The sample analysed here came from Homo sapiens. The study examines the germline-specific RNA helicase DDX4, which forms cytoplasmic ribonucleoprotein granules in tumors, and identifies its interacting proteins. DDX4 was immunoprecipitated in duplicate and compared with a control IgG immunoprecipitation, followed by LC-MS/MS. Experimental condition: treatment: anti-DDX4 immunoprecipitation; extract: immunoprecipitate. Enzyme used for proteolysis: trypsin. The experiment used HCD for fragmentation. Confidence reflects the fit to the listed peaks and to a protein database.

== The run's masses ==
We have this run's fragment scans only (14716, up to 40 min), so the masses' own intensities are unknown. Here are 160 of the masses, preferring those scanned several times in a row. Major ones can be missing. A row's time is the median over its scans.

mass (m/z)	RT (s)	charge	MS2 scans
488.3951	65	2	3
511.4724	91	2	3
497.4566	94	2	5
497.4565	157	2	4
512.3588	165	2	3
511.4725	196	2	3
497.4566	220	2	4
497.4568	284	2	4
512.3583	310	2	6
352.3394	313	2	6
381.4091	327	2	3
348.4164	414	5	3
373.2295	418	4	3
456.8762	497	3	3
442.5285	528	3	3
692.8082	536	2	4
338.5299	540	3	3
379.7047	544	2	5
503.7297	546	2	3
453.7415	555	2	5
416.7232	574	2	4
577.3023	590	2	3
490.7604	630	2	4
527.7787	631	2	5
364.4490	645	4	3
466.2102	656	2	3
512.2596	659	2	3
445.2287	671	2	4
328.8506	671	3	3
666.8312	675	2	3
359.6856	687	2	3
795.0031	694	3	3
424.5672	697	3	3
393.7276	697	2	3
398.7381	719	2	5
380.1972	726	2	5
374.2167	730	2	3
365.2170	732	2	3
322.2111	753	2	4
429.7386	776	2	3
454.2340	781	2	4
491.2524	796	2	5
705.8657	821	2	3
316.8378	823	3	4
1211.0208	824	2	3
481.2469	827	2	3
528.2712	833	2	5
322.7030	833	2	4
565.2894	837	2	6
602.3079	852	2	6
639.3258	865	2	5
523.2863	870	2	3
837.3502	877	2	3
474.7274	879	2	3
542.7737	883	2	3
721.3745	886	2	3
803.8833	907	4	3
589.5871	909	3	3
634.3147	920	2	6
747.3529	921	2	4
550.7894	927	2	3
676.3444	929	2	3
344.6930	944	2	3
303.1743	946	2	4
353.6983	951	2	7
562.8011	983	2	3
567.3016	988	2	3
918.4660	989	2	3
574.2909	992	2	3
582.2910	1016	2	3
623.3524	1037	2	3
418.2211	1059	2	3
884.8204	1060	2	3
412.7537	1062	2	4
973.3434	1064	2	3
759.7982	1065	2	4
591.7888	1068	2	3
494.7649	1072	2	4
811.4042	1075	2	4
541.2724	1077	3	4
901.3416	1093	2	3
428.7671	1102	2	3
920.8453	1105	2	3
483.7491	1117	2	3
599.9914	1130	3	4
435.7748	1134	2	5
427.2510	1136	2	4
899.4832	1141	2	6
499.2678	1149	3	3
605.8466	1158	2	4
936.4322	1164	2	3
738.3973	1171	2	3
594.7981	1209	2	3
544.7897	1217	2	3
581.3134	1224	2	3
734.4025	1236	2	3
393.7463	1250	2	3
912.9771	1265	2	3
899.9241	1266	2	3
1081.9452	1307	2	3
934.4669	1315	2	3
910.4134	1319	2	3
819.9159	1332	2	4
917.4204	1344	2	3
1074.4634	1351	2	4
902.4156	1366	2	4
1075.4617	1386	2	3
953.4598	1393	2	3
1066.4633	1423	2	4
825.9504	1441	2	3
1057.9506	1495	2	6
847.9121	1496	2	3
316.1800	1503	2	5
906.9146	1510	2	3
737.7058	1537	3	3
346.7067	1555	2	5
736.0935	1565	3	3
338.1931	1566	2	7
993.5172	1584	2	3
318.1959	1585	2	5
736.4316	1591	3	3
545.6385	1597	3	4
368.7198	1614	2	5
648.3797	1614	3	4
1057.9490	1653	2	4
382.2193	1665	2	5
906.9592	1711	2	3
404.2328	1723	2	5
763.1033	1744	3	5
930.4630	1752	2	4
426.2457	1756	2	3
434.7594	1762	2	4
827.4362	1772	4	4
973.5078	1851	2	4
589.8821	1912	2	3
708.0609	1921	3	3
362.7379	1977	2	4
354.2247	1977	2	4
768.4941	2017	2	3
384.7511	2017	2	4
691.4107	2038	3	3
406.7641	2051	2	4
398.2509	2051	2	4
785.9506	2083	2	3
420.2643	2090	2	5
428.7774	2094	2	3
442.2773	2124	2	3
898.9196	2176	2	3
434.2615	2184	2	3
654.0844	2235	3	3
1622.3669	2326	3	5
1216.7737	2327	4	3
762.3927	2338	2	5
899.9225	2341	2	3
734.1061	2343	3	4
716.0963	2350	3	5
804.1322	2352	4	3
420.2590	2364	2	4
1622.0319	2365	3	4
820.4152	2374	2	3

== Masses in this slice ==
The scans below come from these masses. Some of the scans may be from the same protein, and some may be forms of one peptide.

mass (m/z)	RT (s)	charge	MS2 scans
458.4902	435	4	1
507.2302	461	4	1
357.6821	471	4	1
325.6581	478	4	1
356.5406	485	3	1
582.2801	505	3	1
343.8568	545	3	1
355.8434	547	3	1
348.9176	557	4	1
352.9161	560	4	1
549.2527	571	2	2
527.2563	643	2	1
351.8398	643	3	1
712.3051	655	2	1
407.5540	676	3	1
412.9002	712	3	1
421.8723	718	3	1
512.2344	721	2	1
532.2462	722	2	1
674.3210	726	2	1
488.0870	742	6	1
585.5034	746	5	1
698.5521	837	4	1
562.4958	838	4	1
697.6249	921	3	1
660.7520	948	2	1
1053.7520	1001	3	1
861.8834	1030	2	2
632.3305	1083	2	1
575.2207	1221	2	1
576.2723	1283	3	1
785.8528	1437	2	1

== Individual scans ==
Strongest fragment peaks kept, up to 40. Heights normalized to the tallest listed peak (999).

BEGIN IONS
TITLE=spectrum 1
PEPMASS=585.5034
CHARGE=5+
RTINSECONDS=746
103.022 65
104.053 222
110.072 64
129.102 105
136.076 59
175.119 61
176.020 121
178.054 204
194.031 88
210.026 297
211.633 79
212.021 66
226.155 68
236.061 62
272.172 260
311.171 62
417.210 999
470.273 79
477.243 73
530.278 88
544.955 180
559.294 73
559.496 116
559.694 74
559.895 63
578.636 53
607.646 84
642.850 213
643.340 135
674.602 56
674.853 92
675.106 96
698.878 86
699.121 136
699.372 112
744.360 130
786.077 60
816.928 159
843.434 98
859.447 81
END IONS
Peak identities:
175.12,y1+ +R
272.17,y2+ +P
530.28,y10++
642.85,y12++ +PK
816.93,y16++
544.96,y16+++
578.64,y17+++ +T
607.65,y18+++ +S
786.08,y25+++
559.29,y30^5
104.05,M immonium
110.07,H immonium
559.50,y30^5 M+1
559.69,y30^5 M+2
559.90,y30^5 M+3
Best candidate: MPGGPKPGGGPGLSTPGGHPKPPHRGGGEPR (0.90)
Protein: Splicing factor, proline- and glutamine-rich (SFPQ, P23246)

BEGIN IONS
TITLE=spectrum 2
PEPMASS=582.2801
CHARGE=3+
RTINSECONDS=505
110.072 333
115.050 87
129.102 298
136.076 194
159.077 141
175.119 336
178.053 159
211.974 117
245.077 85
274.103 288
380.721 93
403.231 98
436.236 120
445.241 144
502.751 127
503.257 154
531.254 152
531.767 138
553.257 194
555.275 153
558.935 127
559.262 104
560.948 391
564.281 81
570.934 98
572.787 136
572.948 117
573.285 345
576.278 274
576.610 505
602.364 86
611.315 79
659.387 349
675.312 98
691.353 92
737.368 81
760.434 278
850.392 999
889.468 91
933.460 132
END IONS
Peak identities:
175.12,y1+ +R
691.35,y5+
933.46,y7+ +NQ
675.31,b5+
611.32,b5-CH4SO+
560.95,prec-CH4SO+++
576.28,prec-H2O+++
576.61,prec-NH3+++
110.07,H immonium
Best candidate: RM[Oxidation]EELHNQEMQKR (0.90)
Protein: Splicing factor, proline- and glutamine-rich (SFPQ, P23246)

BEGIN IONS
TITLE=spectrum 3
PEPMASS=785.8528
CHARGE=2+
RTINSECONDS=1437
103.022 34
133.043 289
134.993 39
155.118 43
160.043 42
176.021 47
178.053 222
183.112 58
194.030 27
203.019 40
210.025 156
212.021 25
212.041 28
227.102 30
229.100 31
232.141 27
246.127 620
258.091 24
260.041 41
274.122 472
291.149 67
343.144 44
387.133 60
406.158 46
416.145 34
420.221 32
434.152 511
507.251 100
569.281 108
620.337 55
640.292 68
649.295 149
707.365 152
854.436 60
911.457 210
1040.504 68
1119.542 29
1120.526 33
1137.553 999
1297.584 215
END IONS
Peak identities:
420.22,y4+
507.25,y5+ +S
620.34,y6+ +L
707.37,y7+ +S
854.44,y8+ +F
911.46,y9+ +G
1040.50,y10+ +E
1137.55,y11+ +P
569.28,y11++
1297.58,y12+ +C[Carbamidomethyl]
649.30,y12++
274.12,b2+ +C[Carbamidomethyl]L
434.15,b3+ +C[Carbamidomethyl]
1119.54,y11-H2O+
1120.53,y11-NH3+
640.29,y12-H2O++
416.15,b3-H2O+
133.04,a1+
246.13,a2+
406.16,a3+
227.10,int. PE
258.09,int. C[Carbamidomethyl]P
387.13,int. C[Carbamidomethyl]PE
Best candidate: C[Carbamidomethyl]LC[Carbamidomethyl]PEGFSLSSSGR[Methyl] (0.60)
Protein: Fibrillin-1 (FBN1, P35555), if the peptide is right

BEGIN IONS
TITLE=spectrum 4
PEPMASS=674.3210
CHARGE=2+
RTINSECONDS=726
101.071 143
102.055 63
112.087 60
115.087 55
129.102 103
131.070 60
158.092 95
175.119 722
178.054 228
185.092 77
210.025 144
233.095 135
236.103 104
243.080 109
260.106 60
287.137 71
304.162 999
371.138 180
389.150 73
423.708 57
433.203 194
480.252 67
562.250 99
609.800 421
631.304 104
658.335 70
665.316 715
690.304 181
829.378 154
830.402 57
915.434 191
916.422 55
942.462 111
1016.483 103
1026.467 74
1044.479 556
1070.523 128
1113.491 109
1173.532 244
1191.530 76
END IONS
Peak identities:
175.12,y1+ +R
304.16,y2+ +E
433.20,y3+ +E
562.25,y4+ +E
690.30,y5+ +Q
423.71,y6++ +R
480.25,y7++ +L
609.80,y9++ +MQ
389.15,b3+ +EMQ
658.34,b5+ +LR
915.43,b7+ +QE
1044.48,b8+ +E
1173.53,b9+ +E
158.09,y1-NH3+
287.14,y2-NH3+
829.38,y6-NH3+
942.46,y7-NH3+
1070.52,y8-NH3+
243.08,b2-H2O+
371.14,b3-H2O+
1026.47,b8-H2O+
102.06,a1+
233.10,a2+
1016.48,a8+
665.32,prec-H2O++
260.11,int. MQ
101.07,Q immonium
112.09,R-NH3 immonium
Best candidate: EMQLRQEEER (0.99)
Protein: Splicing factor, proline- and glutamine-rich (SFPQ, P23246)

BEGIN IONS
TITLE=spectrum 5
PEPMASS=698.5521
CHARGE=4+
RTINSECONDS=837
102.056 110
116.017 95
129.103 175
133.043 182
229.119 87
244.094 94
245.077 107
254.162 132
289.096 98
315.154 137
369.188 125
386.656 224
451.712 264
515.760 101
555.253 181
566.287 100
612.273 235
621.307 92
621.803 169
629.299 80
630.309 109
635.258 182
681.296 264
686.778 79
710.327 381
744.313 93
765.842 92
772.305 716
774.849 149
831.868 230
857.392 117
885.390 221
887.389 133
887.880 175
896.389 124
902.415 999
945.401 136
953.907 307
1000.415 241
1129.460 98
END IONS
Peak identities: -
Best candidate: none found

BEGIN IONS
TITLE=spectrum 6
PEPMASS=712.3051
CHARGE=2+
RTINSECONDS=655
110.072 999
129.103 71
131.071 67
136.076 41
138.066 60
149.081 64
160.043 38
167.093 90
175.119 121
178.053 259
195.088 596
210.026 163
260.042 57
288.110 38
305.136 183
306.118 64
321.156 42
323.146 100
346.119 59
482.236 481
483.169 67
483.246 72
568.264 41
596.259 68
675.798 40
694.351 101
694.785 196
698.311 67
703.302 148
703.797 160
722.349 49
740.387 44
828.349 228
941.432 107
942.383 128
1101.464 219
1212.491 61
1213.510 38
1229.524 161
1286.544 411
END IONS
Peak identities: -
Best candidate: unassigned

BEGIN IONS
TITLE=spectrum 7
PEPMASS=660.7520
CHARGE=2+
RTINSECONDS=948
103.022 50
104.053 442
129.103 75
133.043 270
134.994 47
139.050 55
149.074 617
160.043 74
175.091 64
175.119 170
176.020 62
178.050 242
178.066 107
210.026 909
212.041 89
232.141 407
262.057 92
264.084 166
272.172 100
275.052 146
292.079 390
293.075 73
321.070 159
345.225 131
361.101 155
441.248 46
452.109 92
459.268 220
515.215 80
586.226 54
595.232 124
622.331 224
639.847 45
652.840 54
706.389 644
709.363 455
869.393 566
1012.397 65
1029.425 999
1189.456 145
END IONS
Peak identities:
175.12,y1+ +R
232.14,y2+ +G
345.23,y3+ +I
459.27,y4+ +N
622.33,y5+ +Y
709.36,y6+ +S
869.39,y7+ +C[Carbamidomethyl]
1029.43,y8+ +C[Carbamidomethyl]
515.22,y8++
1189.46,y9+ +C[Carbamidomethyl]
595.23,y9++
292.08,b2+ +MC[Carbamidomethyl]
452.11,b3+ +C[Carbamidomethyl]
1012.40,y8-NH3+
586.23,y9-H2O++
264.08,a2+
293.08,int. C[Carbamidomethyl]C[Carbamidomethyl]-CO
321.07,int. C[Carbamidomethyl]C[Carbamidomethyl]
104.05,M immonium
133.04,C(cam) immonium
Best candidate: MC[Carbamidomethyl]C[Carbamidomethyl]C[Carbamidomethyl]SYNIGR (0.99)
Protein: Fibrillin-1 (FBN1, P35555)

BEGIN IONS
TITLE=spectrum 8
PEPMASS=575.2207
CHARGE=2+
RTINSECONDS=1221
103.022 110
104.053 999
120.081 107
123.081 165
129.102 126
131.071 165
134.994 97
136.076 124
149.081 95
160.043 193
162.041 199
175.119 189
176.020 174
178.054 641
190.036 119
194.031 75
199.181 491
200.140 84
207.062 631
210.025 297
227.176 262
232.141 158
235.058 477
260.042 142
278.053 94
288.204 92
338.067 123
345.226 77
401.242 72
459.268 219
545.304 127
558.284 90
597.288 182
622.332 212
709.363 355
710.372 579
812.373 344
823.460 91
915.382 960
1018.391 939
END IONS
Compared with scan 7, the neutral mass is about 171.06 Da lighter. Shared peaks include scan 7's y1+, y2+, y3+, y4+, y5+ and y6+. Moved by the same mass: scan 7's y9+ to 1018.39.
Peak identities:
175.12,y1+ +R
232.14,y2+ +G
345.23,y3+ +I
459.27,y4+ +N
622.33,y5+ +Y
709.36,y6+ +S
812.37,y7+ +C
915.38,y8+ +C
1018.39,y9+ +C
235.06,b2+ +MC
338.07,b3+ +C
207.06,a2+
104.05,M immonium
136.08,Y immonium
Best candidate: MCCCSYNIGR (0.99)
Protein: Fibrillin-1 (FBN1, P35555)

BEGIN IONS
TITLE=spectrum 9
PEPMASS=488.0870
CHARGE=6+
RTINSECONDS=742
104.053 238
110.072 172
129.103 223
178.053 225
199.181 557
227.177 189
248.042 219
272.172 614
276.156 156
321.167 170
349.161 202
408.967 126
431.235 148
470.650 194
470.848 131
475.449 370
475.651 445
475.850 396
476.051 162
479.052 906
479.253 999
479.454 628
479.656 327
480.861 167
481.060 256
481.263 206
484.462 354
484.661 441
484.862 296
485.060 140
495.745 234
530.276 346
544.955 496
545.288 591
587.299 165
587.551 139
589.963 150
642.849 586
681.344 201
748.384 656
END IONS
Same neutral mass as scan 1, at another charge and at about the same time. Shared peaks include scan 1's y2+, y10++, y12++ and y16+++.
Peak identities:
272.17,y2+ +PR
530.28,y10++
642.85,y12++ +PK
544.96,y16+++
495.75,b12++
349.16,int. PGGH
104.05,M immonium
110.07,H immonium
545.29,y16+++ M+1
Best candidate: MPGGPKPGGGPGLSTPGGHPKPPHRGGGEPR (0.60)
Protein: Splicing factor, proline- and glutamine-rich (SFPQ, P23246), if the peptide is right

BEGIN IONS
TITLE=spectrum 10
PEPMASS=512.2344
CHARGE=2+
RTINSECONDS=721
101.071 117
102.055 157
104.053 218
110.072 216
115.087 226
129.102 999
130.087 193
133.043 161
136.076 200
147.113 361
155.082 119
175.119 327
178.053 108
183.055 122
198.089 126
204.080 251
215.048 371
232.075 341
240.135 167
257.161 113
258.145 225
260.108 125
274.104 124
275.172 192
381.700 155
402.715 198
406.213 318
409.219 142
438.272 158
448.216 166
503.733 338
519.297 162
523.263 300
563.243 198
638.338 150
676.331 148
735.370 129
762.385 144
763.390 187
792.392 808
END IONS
Peak identities:
147.11,y1+ +K
275.17,y2+ +Q
406.21,y3+ +M
519.30,y4+ +I
735.37,y6+ +SE
792.39,y7+ +G
232.08,b2+ +AC[Carbamidomethyl]
129.10,y1-H2O+
130.09,y1-NH3+
257.16,y2-H2O+
258.15,y2-NH3+
204.08,a2+
274.10,int. GSE
101.07,Q immonium
102.06,E immonium
104.05,M immonium
133.04,C(cam) immonium
Best candidate: AC[Carbamidomethyl]GSEIMQK (0.99)
Protein: Desmoplakin (DSP, P15924)

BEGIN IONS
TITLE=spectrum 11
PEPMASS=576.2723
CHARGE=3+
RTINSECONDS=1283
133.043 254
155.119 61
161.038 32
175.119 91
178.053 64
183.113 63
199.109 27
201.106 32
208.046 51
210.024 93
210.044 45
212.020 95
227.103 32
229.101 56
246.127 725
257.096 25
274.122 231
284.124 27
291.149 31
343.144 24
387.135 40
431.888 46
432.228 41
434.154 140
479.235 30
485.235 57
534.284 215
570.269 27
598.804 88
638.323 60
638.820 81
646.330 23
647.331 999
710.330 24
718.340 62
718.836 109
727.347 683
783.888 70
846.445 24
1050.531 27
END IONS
Peak identities:
175.12,y1+ +R
534.28,y10++
598.80,y11++ +E
647.33,y12++ +P
431.89,y12+++
727.35,y13++ +C[Carbamidomethyl]
485.24,y13+++
783.89,y14++ +L
274.12,b2+ +C[Carbamidomethyl]L
434.15,b3+ +C[Carbamidomethyl]
646.33,y6-NH3+
846.45,y8-NH3+
1050.53,y10-NH3+
638.32,y12-H2O++
638.82,y12-NH3++
718.34,y13-H2O++
718.84,y13-NH3++
133.04,a1+
246.13,a2+
570.27,prec-H2O+++
199.11,int. PE-CO
227.10,int. PE
284.12,int. PEG
387.14,int. C[Carbamidomethyl]PE
Best candidate: C[Carbamidomethyl]LC[Carbamidomethyl]PEGFSLSSSGR[Methyl]R (0.35)
Protein: Fibrillin-1 (FBN1, P35555), if the peptide is right

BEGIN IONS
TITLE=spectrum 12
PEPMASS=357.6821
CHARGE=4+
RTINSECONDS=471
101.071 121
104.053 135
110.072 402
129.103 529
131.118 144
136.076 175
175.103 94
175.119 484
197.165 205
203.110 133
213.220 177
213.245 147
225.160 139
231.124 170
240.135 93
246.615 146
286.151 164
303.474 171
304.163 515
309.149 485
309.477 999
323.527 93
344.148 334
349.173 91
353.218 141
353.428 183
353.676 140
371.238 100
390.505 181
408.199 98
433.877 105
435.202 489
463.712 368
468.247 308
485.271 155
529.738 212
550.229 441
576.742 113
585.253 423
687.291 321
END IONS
Peak identities:
175.12,y1+ +R
304.16,y2+ +E
435.20,y3+ +M
550.23,y4+ +D
687.29,y5+ +H
344.15,y5++
408.20,y6++ +K
529.74,y8++ +DQ
433.88,y10+++ +LQ
485.27,b4+
286.15,y2-H2O+
463.71,y7-NH3++
585.25,y9-NH3++
225.16,b2-NH3+
353.22,b3-NH3+
468.25,b4-NH3+
353.43,prec-NH3++++
101.07,Q immonium
104.05,M immonium
110.07,H immonium
353.68,prec-NH3++++ M+1
Best candidate: KLQDQKHDMER (0.99)
Protein: Cytospin-A (SPECC1L, Q69YQ0)

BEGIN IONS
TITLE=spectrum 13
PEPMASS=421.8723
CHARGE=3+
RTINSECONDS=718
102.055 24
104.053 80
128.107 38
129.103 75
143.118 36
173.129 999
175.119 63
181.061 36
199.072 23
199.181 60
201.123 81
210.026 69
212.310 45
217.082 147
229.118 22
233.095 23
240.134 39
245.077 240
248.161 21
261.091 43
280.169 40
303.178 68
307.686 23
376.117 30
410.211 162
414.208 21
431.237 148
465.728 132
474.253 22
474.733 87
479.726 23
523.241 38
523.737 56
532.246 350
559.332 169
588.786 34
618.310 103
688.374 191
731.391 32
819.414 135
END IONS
Peak identities:
175.12,y1+ +R
303.18,y2+ +Q
431.24,y3+ +Q
559.33,y4+ +K
280.17,y4++
688.37,y5+ +E
819.41,y6+ +M
410.21,y6++
474.73,y7++ +E
532.25,y8++ +D
588.79,y9++ +L
201.12,b2+ +SL
414.21,y3-NH3+
465.73,y7-H2O++
523.24,y8-H2O++
523.74,y8-NH3++
173.13,a2+
217.08,int. DE-CO
229.12,int. LD
233.10,int. EM-CO
245.08,int. DE
261.09,int. EM
376.12,int. DEM
102.06,E immonium
104.05,M immonium
Best candidate: SLDEMEKQQR (0.99)
Protein: Splicing factor, proline- and glutamine-rich (SFPQ, P23246)

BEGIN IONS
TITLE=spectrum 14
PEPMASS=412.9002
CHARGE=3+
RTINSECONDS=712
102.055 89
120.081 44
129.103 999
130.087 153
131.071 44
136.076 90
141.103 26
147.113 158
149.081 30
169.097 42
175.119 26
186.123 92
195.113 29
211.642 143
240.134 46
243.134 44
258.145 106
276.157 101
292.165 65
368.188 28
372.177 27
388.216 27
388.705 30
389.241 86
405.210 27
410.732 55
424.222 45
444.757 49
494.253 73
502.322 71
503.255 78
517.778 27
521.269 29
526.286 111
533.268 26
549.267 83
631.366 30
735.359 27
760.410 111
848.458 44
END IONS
Peak identities:
147.11,y1+ +K
276.16,y2+ +E
389.24,y3+ +I
502.32,y4+ +L
631.37,y5+ +E
760.41,y6+ +E
444.76,y7++ +K
526.29,y8++ +Y
186.12,b2+ +GK
735.36,b6+
368.19,b6++
848.46,b7+ +L
129.10,y1-H2O+
130.09,y1-NH3+
258.15,y2-H2O+
517.78,y8-NH3++
169.10,b2-NH3+
372.18,int. EEL
102.06,E immonium
136.08,Y immonium
Best candidate: GKYKEELIEK (0.99)
Protein: Ribosomal protein uL24-like (RPL26L1, Q9UNX3)

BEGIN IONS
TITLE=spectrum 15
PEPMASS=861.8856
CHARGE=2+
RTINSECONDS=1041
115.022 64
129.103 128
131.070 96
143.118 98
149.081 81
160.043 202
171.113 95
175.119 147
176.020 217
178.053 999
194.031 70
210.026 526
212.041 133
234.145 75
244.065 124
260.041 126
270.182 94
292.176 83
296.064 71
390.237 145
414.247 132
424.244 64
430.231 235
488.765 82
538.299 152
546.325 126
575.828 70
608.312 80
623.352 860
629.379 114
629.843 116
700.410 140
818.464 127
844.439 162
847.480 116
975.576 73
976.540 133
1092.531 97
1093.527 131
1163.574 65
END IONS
Peak identities:
234.15,y2+ +SK
390.24,y4+ +GV
546.33,y6+ +GV
1092.53,y11+
1163.57,y12+ +A
129.10,y1-H2O+
1093.53,y11+ M+1
Best candidate: GDNGDTACSNEIGVGVSK (0.90)
Protein: Fibrillin-1 (FBN1, P35555)

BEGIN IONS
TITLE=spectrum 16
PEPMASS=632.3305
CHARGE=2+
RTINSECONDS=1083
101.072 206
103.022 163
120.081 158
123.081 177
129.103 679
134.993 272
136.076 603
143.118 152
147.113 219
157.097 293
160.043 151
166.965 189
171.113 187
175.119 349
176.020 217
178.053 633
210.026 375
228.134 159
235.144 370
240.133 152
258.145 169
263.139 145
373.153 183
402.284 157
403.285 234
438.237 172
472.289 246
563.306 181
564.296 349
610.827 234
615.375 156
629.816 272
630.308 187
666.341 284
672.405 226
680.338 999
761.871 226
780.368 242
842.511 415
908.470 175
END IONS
Peak identities:
147.11,y1+ +K
438.24,y3+ +YQ
666.34,y5+ +PM
780.37,y6+ +N
908.47,y7+ +K
157.10,b1+ +[Carbamyl]-L
228.13,b2+ +A
258.15,y2-NH3+
129.10,a1+
101.07,Q immonium
136.08,Y immonium
Best candidate: [Carbamyl]-LAQKNPMYQK (0.85)
Protein: Splicing factor, proline- and glutamine-rich (SFPQ, P23246)

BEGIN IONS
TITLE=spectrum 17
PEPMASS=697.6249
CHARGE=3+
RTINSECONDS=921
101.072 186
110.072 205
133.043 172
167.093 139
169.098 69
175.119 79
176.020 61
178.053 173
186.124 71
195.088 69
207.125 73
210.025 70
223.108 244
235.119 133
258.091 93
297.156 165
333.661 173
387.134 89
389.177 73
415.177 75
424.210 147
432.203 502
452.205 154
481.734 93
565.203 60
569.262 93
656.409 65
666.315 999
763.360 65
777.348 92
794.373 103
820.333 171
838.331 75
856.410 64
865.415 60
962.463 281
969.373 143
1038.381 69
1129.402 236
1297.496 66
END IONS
Peak identities:
175.12,y1+ +R
432.20,y3+ +PC[Carbamidomethyl]
569.26,y4+ +H
666.32,y5+ +P
333.66,y5++
794.37,y6+ +Q
865.42,y7+ +A
962.46,y8+ +P
481.73,y8++
820.33,y13++
452.21,b4+
838.33,b7+ +PC[Carbamidomethyl]E
969.37,b8+ +M
1129.40,b9+ +C[Carbamidomethyl]
565.20,b9++
1297.50,b11+ +PA
415.18,y3-NH3+
777.35,y6-NH3+
389.18,y6-NH3++
424.21,a4+
167.09,int. GH-CO
169.10,int. PA
195.09,int. GH
207.13,int. HP-CO
235.12,int. HP
258.09,int. PC[Carbamidomethyl]
297.16,int. PAQ
387.13,int. PC[Carbamidomethyl]E
101.07,Q immonium
110.07,H immonium
133.04,C(cam) immonium
Best candidate: AWGHPC[Carbamidomethyl]EMC[Carbamidomethyl]PAQPHPC[Carbamidomethyl]R (0.99)
Protein: Fibrillin-1 (FBN1, P35555)

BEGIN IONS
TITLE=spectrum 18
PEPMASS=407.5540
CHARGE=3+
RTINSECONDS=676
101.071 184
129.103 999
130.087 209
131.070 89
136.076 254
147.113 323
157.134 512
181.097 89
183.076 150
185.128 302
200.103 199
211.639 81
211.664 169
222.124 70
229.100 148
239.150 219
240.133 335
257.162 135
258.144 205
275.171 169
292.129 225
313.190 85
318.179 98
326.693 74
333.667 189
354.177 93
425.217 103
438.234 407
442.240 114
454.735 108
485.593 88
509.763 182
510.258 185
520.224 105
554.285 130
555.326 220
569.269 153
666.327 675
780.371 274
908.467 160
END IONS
Relative to scan 16, this peptide measures about 43.01 Da lighter. Shared peaks include scan 16's y1+, y3+, y5+, y6+ and y7+. Moved by the same mass: that scan's b2+ to 185.13.
Peak identities:
147.11,y1+ +K
275.17,y2+ +Q
438.23,y3+ +Y
569.27,y4+ +M
666.33,y5+ +P
333.67,y5++
780.37,y6+ +N
908.47,y7+ +K
454.74,y7++
554.29,y9++ +AQ
185.13,b2+ +LA
313.19,b3+ +Q
555.33,b5+ +KN
326.69,b6++ +P
129.10,y1-H2O+
130.09,y1-NH3+
257.16,y2-H2O+
258.14,y2-NH3+
510.26,y8-NH3++
318.18,b6-NH3++
157.13,a2+
200.10,int. AQ
229.10,int. PM
292.13,int. YQ
442.24,int. AQKN
520.22,int. PMYQ
101.07,Q immonium
136.08,Y immonium
Best candidate: LAQKNPMYQK (0.99)
Protein: Splicing factor, proline- and glutamine-rich (SFPQ, P23246)

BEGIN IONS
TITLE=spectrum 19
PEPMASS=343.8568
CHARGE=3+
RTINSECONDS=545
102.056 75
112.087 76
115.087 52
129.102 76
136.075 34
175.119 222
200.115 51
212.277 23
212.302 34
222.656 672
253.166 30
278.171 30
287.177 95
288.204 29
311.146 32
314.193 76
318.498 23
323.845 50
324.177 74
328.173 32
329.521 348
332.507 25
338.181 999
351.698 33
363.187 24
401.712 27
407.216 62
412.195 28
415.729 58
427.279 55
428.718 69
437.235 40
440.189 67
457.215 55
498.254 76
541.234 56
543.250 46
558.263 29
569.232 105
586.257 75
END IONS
Peak identities:
175.12,y1+ +R
222.66,y3++ +LR
287.18,y4++ +E
351.70,y5++ +E
415.73,y6++ +Q
200.12,b1+ +[Carbamyl]-R
328.17,b2+ +Q
457.22,b3+ +E
586.26,b4+ +E
314.19,y2-NH3+
427.28,y3-NH3+
278.17,y4-H2O++
407.22,y6-NH3++
311.15,b2-NH3+
440.19,b3-NH3+
569.23,b4-NH3+
558.26,a4+
338.18,prec-NH3+++
102.06,E immonium
112.09,R-NH3 immonium
Best candidate: [Carbamyl]-RQEELRR (0.90)
Protein: Splicing factor, proline- and glutamine-rich (SFPQ, P23246) (or a close relative)

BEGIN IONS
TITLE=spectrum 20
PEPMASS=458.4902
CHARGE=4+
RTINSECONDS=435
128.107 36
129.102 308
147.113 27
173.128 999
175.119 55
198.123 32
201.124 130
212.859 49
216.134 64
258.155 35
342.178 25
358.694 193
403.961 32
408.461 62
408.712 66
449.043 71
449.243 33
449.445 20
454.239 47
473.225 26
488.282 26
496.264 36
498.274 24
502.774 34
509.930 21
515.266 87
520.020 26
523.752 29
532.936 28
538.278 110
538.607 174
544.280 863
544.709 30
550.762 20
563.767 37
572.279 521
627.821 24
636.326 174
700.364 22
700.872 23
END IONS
Peak identities:
175.12,y1+ +R
258.16,y4++ +PSR
358.69,y6++ +SN
473.23,y8++ +ND
523.75,y9++ +T
572.28,y10++ +P
636.33,y11++ +K
700.36,y12++ +K
496.26,y13+++ +S
515.27,y14+++ +G
544.28,y15+++ +S
408.46,y15++++
201.12,b2+ +SI
498.27,y4-NH3+
563.77,y10-NH3++
627.82,y11-NH3++
173.13,a2+
454.24,prec-NH3++++
198.12,int. SK-H2O
216.13,int. SK
408.71,y15++++ M+1
Best candidate: SISGSKKPTNDSNPSRR (0.99)
Protein: Protein SPT2 homolog (SPTY2D1, Q68D10)

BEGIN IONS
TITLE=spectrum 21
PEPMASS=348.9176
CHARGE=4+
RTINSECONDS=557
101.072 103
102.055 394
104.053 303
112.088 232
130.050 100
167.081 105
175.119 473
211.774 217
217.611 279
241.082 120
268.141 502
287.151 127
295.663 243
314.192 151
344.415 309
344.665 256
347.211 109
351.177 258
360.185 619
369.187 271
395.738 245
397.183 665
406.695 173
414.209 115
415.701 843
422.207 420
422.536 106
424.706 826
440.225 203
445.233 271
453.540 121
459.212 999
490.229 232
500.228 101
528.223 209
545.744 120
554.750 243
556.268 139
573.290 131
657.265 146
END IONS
Peak identities:
175.12,y1+ +R
295.66,y4++ +QMR
360.19,y5++ +E
424.71,y6++ +E
490.23,y7++ +M
554.75,y8++ +E
414.21,b3+ +QRE
314.19,y2-NH3+
445.23,y3-NH3+
573.29,y4-NH3+
287.15,y4-NH3++
351.18,y5-H2O++
415.70,y6-H2O++
545.74,y8-H2O++
268.14,b2-NH3+
397.18,b3-NH3+
528.22,b4-NH3+
657.27,b5-NH3+
101.07,a1+
344.42,prec-H2O++++
344.67,prec-NH3++++
102.06,E immonium
104.05,M immonium
112.09,R-NH3 immonium
Best candidate: QREMEEQMRR (0.99)
Protein: Splicing factor, proline- and glutamine-rich (SFPQ, P23246)

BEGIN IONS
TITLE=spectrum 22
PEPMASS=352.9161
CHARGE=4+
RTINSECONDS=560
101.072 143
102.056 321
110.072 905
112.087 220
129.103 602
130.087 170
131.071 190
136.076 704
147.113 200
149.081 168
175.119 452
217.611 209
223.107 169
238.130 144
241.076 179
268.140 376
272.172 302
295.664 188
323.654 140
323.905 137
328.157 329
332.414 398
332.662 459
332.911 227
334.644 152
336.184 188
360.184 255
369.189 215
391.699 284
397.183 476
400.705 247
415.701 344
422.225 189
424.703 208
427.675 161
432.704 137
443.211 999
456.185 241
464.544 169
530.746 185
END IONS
Against scan 21, this peptide measures about 15.99 Da heavier. Recurring here: scan 21's y1+, y4++, y5++ and y6++.
Peak identities:
175.12,y1+ +R
295.66,y4++ +QMR
360.18,y5++ +E
424.70,y6++ +E
415.70,y6-H2O++
268.14,b2-NH3+
397.18,b3-NH3+
101.07,a1+
102.06,E immonium
112.09,R-NH3 immonium
Best candidate: QREM[Oxidation]EEQMRR (0.90)
Protein: Splicing factor, proline- and glutamine-rich (SFPQ, P23246)

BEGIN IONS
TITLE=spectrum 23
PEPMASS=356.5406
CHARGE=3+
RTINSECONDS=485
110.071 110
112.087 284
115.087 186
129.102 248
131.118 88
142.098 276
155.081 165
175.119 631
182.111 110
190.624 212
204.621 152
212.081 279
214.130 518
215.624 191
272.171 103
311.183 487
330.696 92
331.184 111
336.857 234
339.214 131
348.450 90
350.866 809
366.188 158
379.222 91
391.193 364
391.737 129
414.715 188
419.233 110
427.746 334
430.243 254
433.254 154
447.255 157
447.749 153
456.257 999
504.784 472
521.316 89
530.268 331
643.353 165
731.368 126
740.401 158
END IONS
Peak identities:
175.12,y1+ +R
391.19,y3+ +SE
330.70,y5++ +LR
379.22,y6++ +P
427.75,y7++ +P
456.26,y8++ +G
214.13,b2+ +RG
311.18,b3+ +P
204.62,b4++ +P
521.32,b5+ +L
339.21,b6++ +R
447.26,b8++ +SE
530.27,y4-NH3+
643.35,y5-NH3+
740.40,y6-NH3+
419.23,y7-NH3++
447.75,y8-NH3++
350.87,prec-NH3+++
155.08,int. GP
112.09,R-NH3 immonium
Best candidate: RGPPLRSER (0.99)
Protein: Eukaryotic translation initiation factor 3 subunit A (EIF3A, Q14152)

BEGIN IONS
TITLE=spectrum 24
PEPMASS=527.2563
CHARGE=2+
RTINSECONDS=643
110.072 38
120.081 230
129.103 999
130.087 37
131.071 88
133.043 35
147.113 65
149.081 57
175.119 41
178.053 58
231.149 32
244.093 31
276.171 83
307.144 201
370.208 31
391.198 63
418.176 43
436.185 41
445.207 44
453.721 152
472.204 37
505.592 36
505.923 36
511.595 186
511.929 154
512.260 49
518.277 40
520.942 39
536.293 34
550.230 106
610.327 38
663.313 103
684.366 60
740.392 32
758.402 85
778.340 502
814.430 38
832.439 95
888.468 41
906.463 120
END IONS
Peak identities:
147.11,y1+ +K
307.14,y2+ +C[Carbamidomethyl]
436.19,y3+ +E
550.23,y4+ +N
663.31,y5+ +I
778.34,y6+ +D
453.72,y7++ +K
276.17,b2+ +FK
391.20,b3+ +D
129.10,y1-H2O+
130.09,y1-NH3+
418.18,y3-H2O+
445.21,y7-NH3++
472.20,int. DINE
120.08,F immonium
133.04,C(cam) immonium
Best candidate: FKDINEC[Carbamidomethyl]K (0.99)
Protein: Fibrillin-1 (FBN1, P35555)

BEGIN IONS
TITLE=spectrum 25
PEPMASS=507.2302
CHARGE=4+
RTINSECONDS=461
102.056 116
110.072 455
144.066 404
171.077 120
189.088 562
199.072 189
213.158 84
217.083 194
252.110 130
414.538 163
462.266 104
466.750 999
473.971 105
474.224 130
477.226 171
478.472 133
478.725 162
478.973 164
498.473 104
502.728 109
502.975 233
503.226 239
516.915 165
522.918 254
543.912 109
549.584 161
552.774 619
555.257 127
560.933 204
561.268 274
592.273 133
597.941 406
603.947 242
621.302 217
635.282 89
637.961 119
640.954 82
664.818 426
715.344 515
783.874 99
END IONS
Peak identities:
462.27,y4+
466.75,y8++
552.77,y10++ +GD
621.30,y11++ +H
414.54,y11+++
664.82,y12++ +S
715.34,y13++ +T
783.87,y14++ +H
522.92,y14+++
560.93,y15+++ +N
603.95,y16+++ +E
478.47,y17++++ +T
217.08,b2+ +DT
199.07,b2-H2O+
189.09,a2+
502.73,prec-H2O++++
502.98,prec-NH3++++
252.11,int. NH
102.06,E immonium
110.07,H immonium
478.73,y17++++ M+1
478.97,y17++++ M+2
503.23,prec-NH3++++ M+1
561.27,y15+++ M+1
Best candidate: DTENHTSHGDGRQEVTSR (0.99)
Protein: MAP/microtubule affinity-regulating kinase 3 (MARK3, P27448)

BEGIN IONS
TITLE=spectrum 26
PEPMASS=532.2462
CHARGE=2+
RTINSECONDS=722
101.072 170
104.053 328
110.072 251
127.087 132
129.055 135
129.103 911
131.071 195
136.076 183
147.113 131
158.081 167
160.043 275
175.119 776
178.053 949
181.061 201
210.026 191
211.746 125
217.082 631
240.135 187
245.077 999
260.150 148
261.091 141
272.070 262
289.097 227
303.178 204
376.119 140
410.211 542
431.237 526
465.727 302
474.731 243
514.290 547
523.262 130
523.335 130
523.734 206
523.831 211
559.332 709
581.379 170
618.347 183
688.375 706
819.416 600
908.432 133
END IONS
Compared with scan 13, the neutral mass is about 200.12 Da lighter. Recurring here: that scan's y1+, y2+, y3+, y4+, y5+, y6+, y6++ and y7++.
Peak identities:
175.12,y1+ +R
303.18,y2+ +Q
431.24,y3+ +Q
559.33,y4+ +K
688.38,y5+ +E
819.42,y6+ +M
410.21,y6++
474.73,y7++ +E
245.08,b2+ +DE
376.12,b3+ +M
465.73,y7-H2O++
217.08,a2+
523.73,prec-NH3++
261.09,int. EM
101.07,Q immonium
104.05,M immonium
Best candidate: DEMEKQQR (0.99)
Protein: Splicing factor, proline- and glutamine-rich (SFPQ, P23246) (or a close relative)

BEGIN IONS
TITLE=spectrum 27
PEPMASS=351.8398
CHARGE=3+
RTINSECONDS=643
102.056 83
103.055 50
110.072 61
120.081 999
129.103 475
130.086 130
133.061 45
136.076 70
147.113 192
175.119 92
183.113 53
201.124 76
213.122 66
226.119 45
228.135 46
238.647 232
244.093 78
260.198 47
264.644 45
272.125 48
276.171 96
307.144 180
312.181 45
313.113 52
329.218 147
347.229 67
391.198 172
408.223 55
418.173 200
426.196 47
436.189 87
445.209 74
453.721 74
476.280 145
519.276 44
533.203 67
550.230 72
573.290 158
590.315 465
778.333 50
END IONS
Same neutral mass as scan 24, at another charge and at about the same time. The peaks in common include scan 24's b2+, b3+, y1+, y2+, y3+, y4+ and y7++.
Peak identities:
147.11,y1+ +K
307.14,y2+ +C[Carbamidomethyl]
436.19,y3+ +E
550.23,y4+ +N
453.72,y7++ +KDI
276.17,b2+ +FK
391.20,b3+ +D
129.10,y1-H2O+
130.09,y1-NH3+
418.17,y3-H2O+
533.20,y4-NH3+
445.21,y7-NH3++
228.14,int. IN
244.09,int. NE
102.06,E immonium
120.08,F immonium
Best candidate: FKDINEC[Carbamidomethyl]K (0.99)
Protein: Fibrillin-1 (FBN1, P35555)

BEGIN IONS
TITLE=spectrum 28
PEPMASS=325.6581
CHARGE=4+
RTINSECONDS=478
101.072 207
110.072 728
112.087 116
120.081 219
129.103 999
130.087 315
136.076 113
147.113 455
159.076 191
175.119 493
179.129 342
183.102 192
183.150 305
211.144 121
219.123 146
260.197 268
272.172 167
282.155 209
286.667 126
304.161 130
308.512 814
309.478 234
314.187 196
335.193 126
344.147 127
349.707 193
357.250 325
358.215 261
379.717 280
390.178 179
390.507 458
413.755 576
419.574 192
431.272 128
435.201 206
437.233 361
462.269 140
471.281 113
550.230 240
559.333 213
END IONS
Compared with scan 12, this peptide measures about 128.10 Da lighter. Shared peaks include that scan's y1+, y2+, y3+, y4+ and y5++.
Peak identities:
175.12,y1+ +R
304.16,y2+ +E
435.20,y3+ +M
550.23,y4+ +D
344.15,y5++ +H
101.07,Q immonium
110.07,H immonium
112.09,R-NH3 immonium
Best candidate: LQDQKHDMER (0.99)
Protein: Cytospin-A (SPECC1L, Q69YQ0)

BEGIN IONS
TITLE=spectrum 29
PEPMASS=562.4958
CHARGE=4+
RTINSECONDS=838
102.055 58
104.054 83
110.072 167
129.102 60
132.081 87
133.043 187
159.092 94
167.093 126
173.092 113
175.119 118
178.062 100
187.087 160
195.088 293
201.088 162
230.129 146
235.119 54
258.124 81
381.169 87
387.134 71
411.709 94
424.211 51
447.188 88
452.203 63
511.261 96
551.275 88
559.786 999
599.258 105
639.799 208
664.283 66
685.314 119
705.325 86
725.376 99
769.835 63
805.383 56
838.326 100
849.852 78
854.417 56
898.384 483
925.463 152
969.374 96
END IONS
Compared with scan 17, the neutral mass is about 156.10 Da heavier. Recurring here: that scan's b4+, b7+, b8+ and y1+. Shifted by that mass, divided by the ion's charge: scan 17's y4+ to 725.38 (y5+ here), y5++ to 411.71 (y6++ here), y8++ to 559.79 (y9++ here), y13++ to 898.38 (y14++ here).
Peak identities:
175.12,y1+ +R
725.38,y5+
411.71,y6++ +P
511.26,y8++ +AQ
559.79,y9++ +P
639.80,y10++ +C[Carbamidomethyl]
705.33,y11++ +M
769.84,y12++ +E
849.85,y13++ +C[Carbamidomethyl]
898.38,y14++ +P
599.26,y14+++
258.12,b2+ +AW
452.20,b4+ +GH
838.33,b7+ +PC[Carbamidomethyl]E
969.37,b8+ +M
805.38,y6-NH3+
551.28,y9-NH3++
230.13,a2+
424.21,a4+
167.09,int. GH-CO
195.09,int. GH
235.12,int. HP
381.17,int. WGH
387.13,int. PC[Carbamidomethyl]E
102.06,E immonium
104.05,M immonium
110.07,H immonium
133.04,C(cam) immonium
159.09,W immonium
Best candidate: AWGHPC[Carbamidomethyl]EMC[Carbamidomethyl]PAQPHPC[Carbamidomethyl]RR (0.99)
Protein: Fibrillin-1 (FBN1, P35555)

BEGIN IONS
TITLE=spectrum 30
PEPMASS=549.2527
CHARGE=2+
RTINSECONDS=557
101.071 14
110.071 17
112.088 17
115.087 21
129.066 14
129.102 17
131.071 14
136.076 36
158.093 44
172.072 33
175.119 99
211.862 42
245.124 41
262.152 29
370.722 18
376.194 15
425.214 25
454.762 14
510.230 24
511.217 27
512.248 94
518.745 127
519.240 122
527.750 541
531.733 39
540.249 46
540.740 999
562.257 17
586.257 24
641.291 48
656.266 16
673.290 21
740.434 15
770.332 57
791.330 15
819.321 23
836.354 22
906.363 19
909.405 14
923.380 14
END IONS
Peak identities:
175.12,y1+ +R
262.15,y2+ +S
425.21,y3+ +Y
512.25,y4+ +S
641.29,y5+ +E
770.33,y6+ +E
172.07,b1+ +[Carbamyl]-Q
586.26,b4+ +REE
673.29,b5+ +S
836.35,b6+ +Y
923.38,b7+ +S
158.09,y1-NH3+
245.12,y2-NH3+
909.41,y7-NH3+
656.27,b5-NH3+
819.32,b6-NH3+
906.36,b7-NH3+
540.25,prec-H2O++
540.74,prec-NH3++
101.07,Q immonium
112.09,R-NH3 immonium
136.08,Y immonium
Best candidate: [Carbamyl]-QREESYSR (0.85)
Protein: Splicing factor, proline- and glutamine-rich (SFPQ, P23246)

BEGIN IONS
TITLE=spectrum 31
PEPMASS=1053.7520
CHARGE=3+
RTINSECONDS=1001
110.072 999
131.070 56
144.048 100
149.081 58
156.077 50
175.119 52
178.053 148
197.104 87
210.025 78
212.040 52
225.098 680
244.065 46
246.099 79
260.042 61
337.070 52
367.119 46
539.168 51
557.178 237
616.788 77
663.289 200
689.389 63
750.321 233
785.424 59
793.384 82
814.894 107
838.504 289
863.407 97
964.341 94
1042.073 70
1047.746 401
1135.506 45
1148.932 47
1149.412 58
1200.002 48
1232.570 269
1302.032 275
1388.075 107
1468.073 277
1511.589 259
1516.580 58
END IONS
Peak identities:
175.12,y1+ +R
750.32,y7+
863.41,y8+ +I
1135.51,y11+ +SGQ
1232.57,y12+ +P
616.79,y12++
1200.00,y21++
1302.03,y23++ +GF
1388.08,y25++ +GD
1468.07,y26++ +C[Carbamidomethyl]
1511.59,y27++ +S
225.10,b2+ +HS
557.18,b5+ +C[Carbamidomethyl]GD
964.34,b16++
1148.93,b20++
367.12,b3-H2O+
539.17,b5-H2O+
197.10,a2+
1047.75,prec-H2O+++
110.07,H immonium
Best candidate: HSC[Carbamidomethyl]GDGFC[Carbamidomethyl]SRPNMC[Carbamidomethyl]TC[Carbamidomethyl]PSGQIAP[Oxidation]SC[Carbamidomethyl]GSR (0.90)
Protein: Fibrillin-1 (FBN1, P35555)

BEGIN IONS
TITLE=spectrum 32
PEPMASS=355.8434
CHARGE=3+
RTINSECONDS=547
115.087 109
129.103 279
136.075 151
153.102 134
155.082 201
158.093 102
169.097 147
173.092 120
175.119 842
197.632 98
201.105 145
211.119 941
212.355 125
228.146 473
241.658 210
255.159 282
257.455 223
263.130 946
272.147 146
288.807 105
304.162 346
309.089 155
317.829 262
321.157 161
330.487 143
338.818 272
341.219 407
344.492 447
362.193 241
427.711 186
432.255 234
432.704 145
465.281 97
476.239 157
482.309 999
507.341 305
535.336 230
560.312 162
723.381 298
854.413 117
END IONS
Peak identities:
175.12,y1+ +R
304.16,y2+ +E
432.26,y3+ +K
560.31,y4+ +Q
723.38,y5+ +Y
362.19,y5++
854.41,y6+ +M
427.71,y6++
476.24,y7++ +P
317.83,y7+++
158.09,y1-NH3+
272.15,y4-NH3++
136.08,Y immonium
Best candidate: NPMYQKER (0.99)
Protein: Splicing factor, proline- and glutamine-rich (SFPQ, P23246)

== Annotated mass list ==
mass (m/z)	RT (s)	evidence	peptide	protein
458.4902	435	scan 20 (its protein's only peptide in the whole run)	SISGSKKPTNDSNPSRR	SPTY2D1 (rests on one peptide)
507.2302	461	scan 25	DTENHTSHGDGRQEVTSR	MARK3
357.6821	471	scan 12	KLQDQKHDMER	SPECC1L
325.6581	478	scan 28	LQDQKHDMER	SPECC1L
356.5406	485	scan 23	RGPPLRSER	EIF3A
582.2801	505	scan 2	RM[Oxidation]EELHNQEMQKR	SFPQ
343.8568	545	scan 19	[Carbamyl]-RQEELRR	SFPQ (or a close relative)
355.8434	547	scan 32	NPMYQKER	SFPQ
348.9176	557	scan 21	QREMEEQMRR	SFPQ
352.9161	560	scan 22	QREM[Oxidation]EEQMRR	SFPQ
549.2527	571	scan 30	[Carbamyl]-QREESYSR	SFPQ
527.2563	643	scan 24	FKDINEC[Carbamidomethyl]K	FBN1
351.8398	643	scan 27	FKDINEC[Carbamidomethyl]K	FBN1
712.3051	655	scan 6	no label	-
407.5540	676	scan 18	LAQKNPMYQK	SFPQ
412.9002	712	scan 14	GKYKEELIEK	RPL26L1
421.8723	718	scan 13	SLDEMEKQQR	SFPQ
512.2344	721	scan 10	AC[Carbamidomethyl]GSEIMQK	DSP
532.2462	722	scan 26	DEMEKQQR	SFPQ (or a close relative)
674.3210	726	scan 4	EMQLRQEEER	SFPQ
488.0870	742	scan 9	MPGGPKPGGGPGLSTPGGHPKPPHRGGGEPR (uncertain)	SFPQ, if the peptide is right
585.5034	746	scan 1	MPGGPKPGGGPGLSTPGGHPKPPHRGGGEPR	SFPQ
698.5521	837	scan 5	no label	-
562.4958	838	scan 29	AWGHPC[Carbamidomethyl]EMC[Carbamidomethyl]PAQPHPC[Carbamidomethyl]RR	FBN1
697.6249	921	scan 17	AWGHPC[Carbamidomethyl]EMC[Carbamidomethyl]PAQPHPC[Carbamidomethyl]R	FBN1
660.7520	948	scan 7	MC[Carbamidomethyl]C[Carbamidomethyl]C[Carbamidomethyl]SYNIGR	FBN1
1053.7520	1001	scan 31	HSC[Carbamidomethyl]GDGFC[Carbamidomethyl]SRPNMC[Carbamidomethyl]TC[Carbamidomethyl]PSGQIAP[Oxidation]SC[Carbamidomethyl]GSR	FBN1
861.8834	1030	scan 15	GDNGDTACSNEIGVGVSK	FBN1
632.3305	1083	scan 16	[Carbamyl]-LAQKNPMYQK	SFPQ
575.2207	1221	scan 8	MCCCSYNIGR	FBN1
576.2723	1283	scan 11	C[Carbamidomethyl]LC[Carbamidomethyl]PEGFSLSSSGR[Methyl]R (only a guess)	FBN1, if the peptide is right
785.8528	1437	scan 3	C[Carbamidomethyl]LC[Carbamidomethyl]PEGFSLSSSGR[Methyl] (uncertain)	FBN1, if the peptide is right

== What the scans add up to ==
- Scans 1, 2, 4, 13, 16, 18, 19, 21, 22, 26, 30 and 32: 10 peptides of Splicing factor, proline- and glutamine-rich (SFPQ, P23246). These scans cover residues 212-242, 463-474, 496-505, 542-560, 562-571 and 582-599 of its 707 residues. 2 of the peptides could also come from a close relative. Scan 9 may belong here too.
- Scans 7, 8, 15, 17, 24, 27, 29 and 31: 6 peptides of Fibrillin-1 (FBN1, P35555). These scans cover residues 87-114, 216-233, 1026-1033, 1542-1559 and 1718-1727 of its 2871 residues. Scans 3 and 11 may belong here too.
- Scans 12 and 28: 2 peptides of Cytospin-A (SPECC1L, Q69YQ0). These scans cover residues 720-730 of its 1117 residues.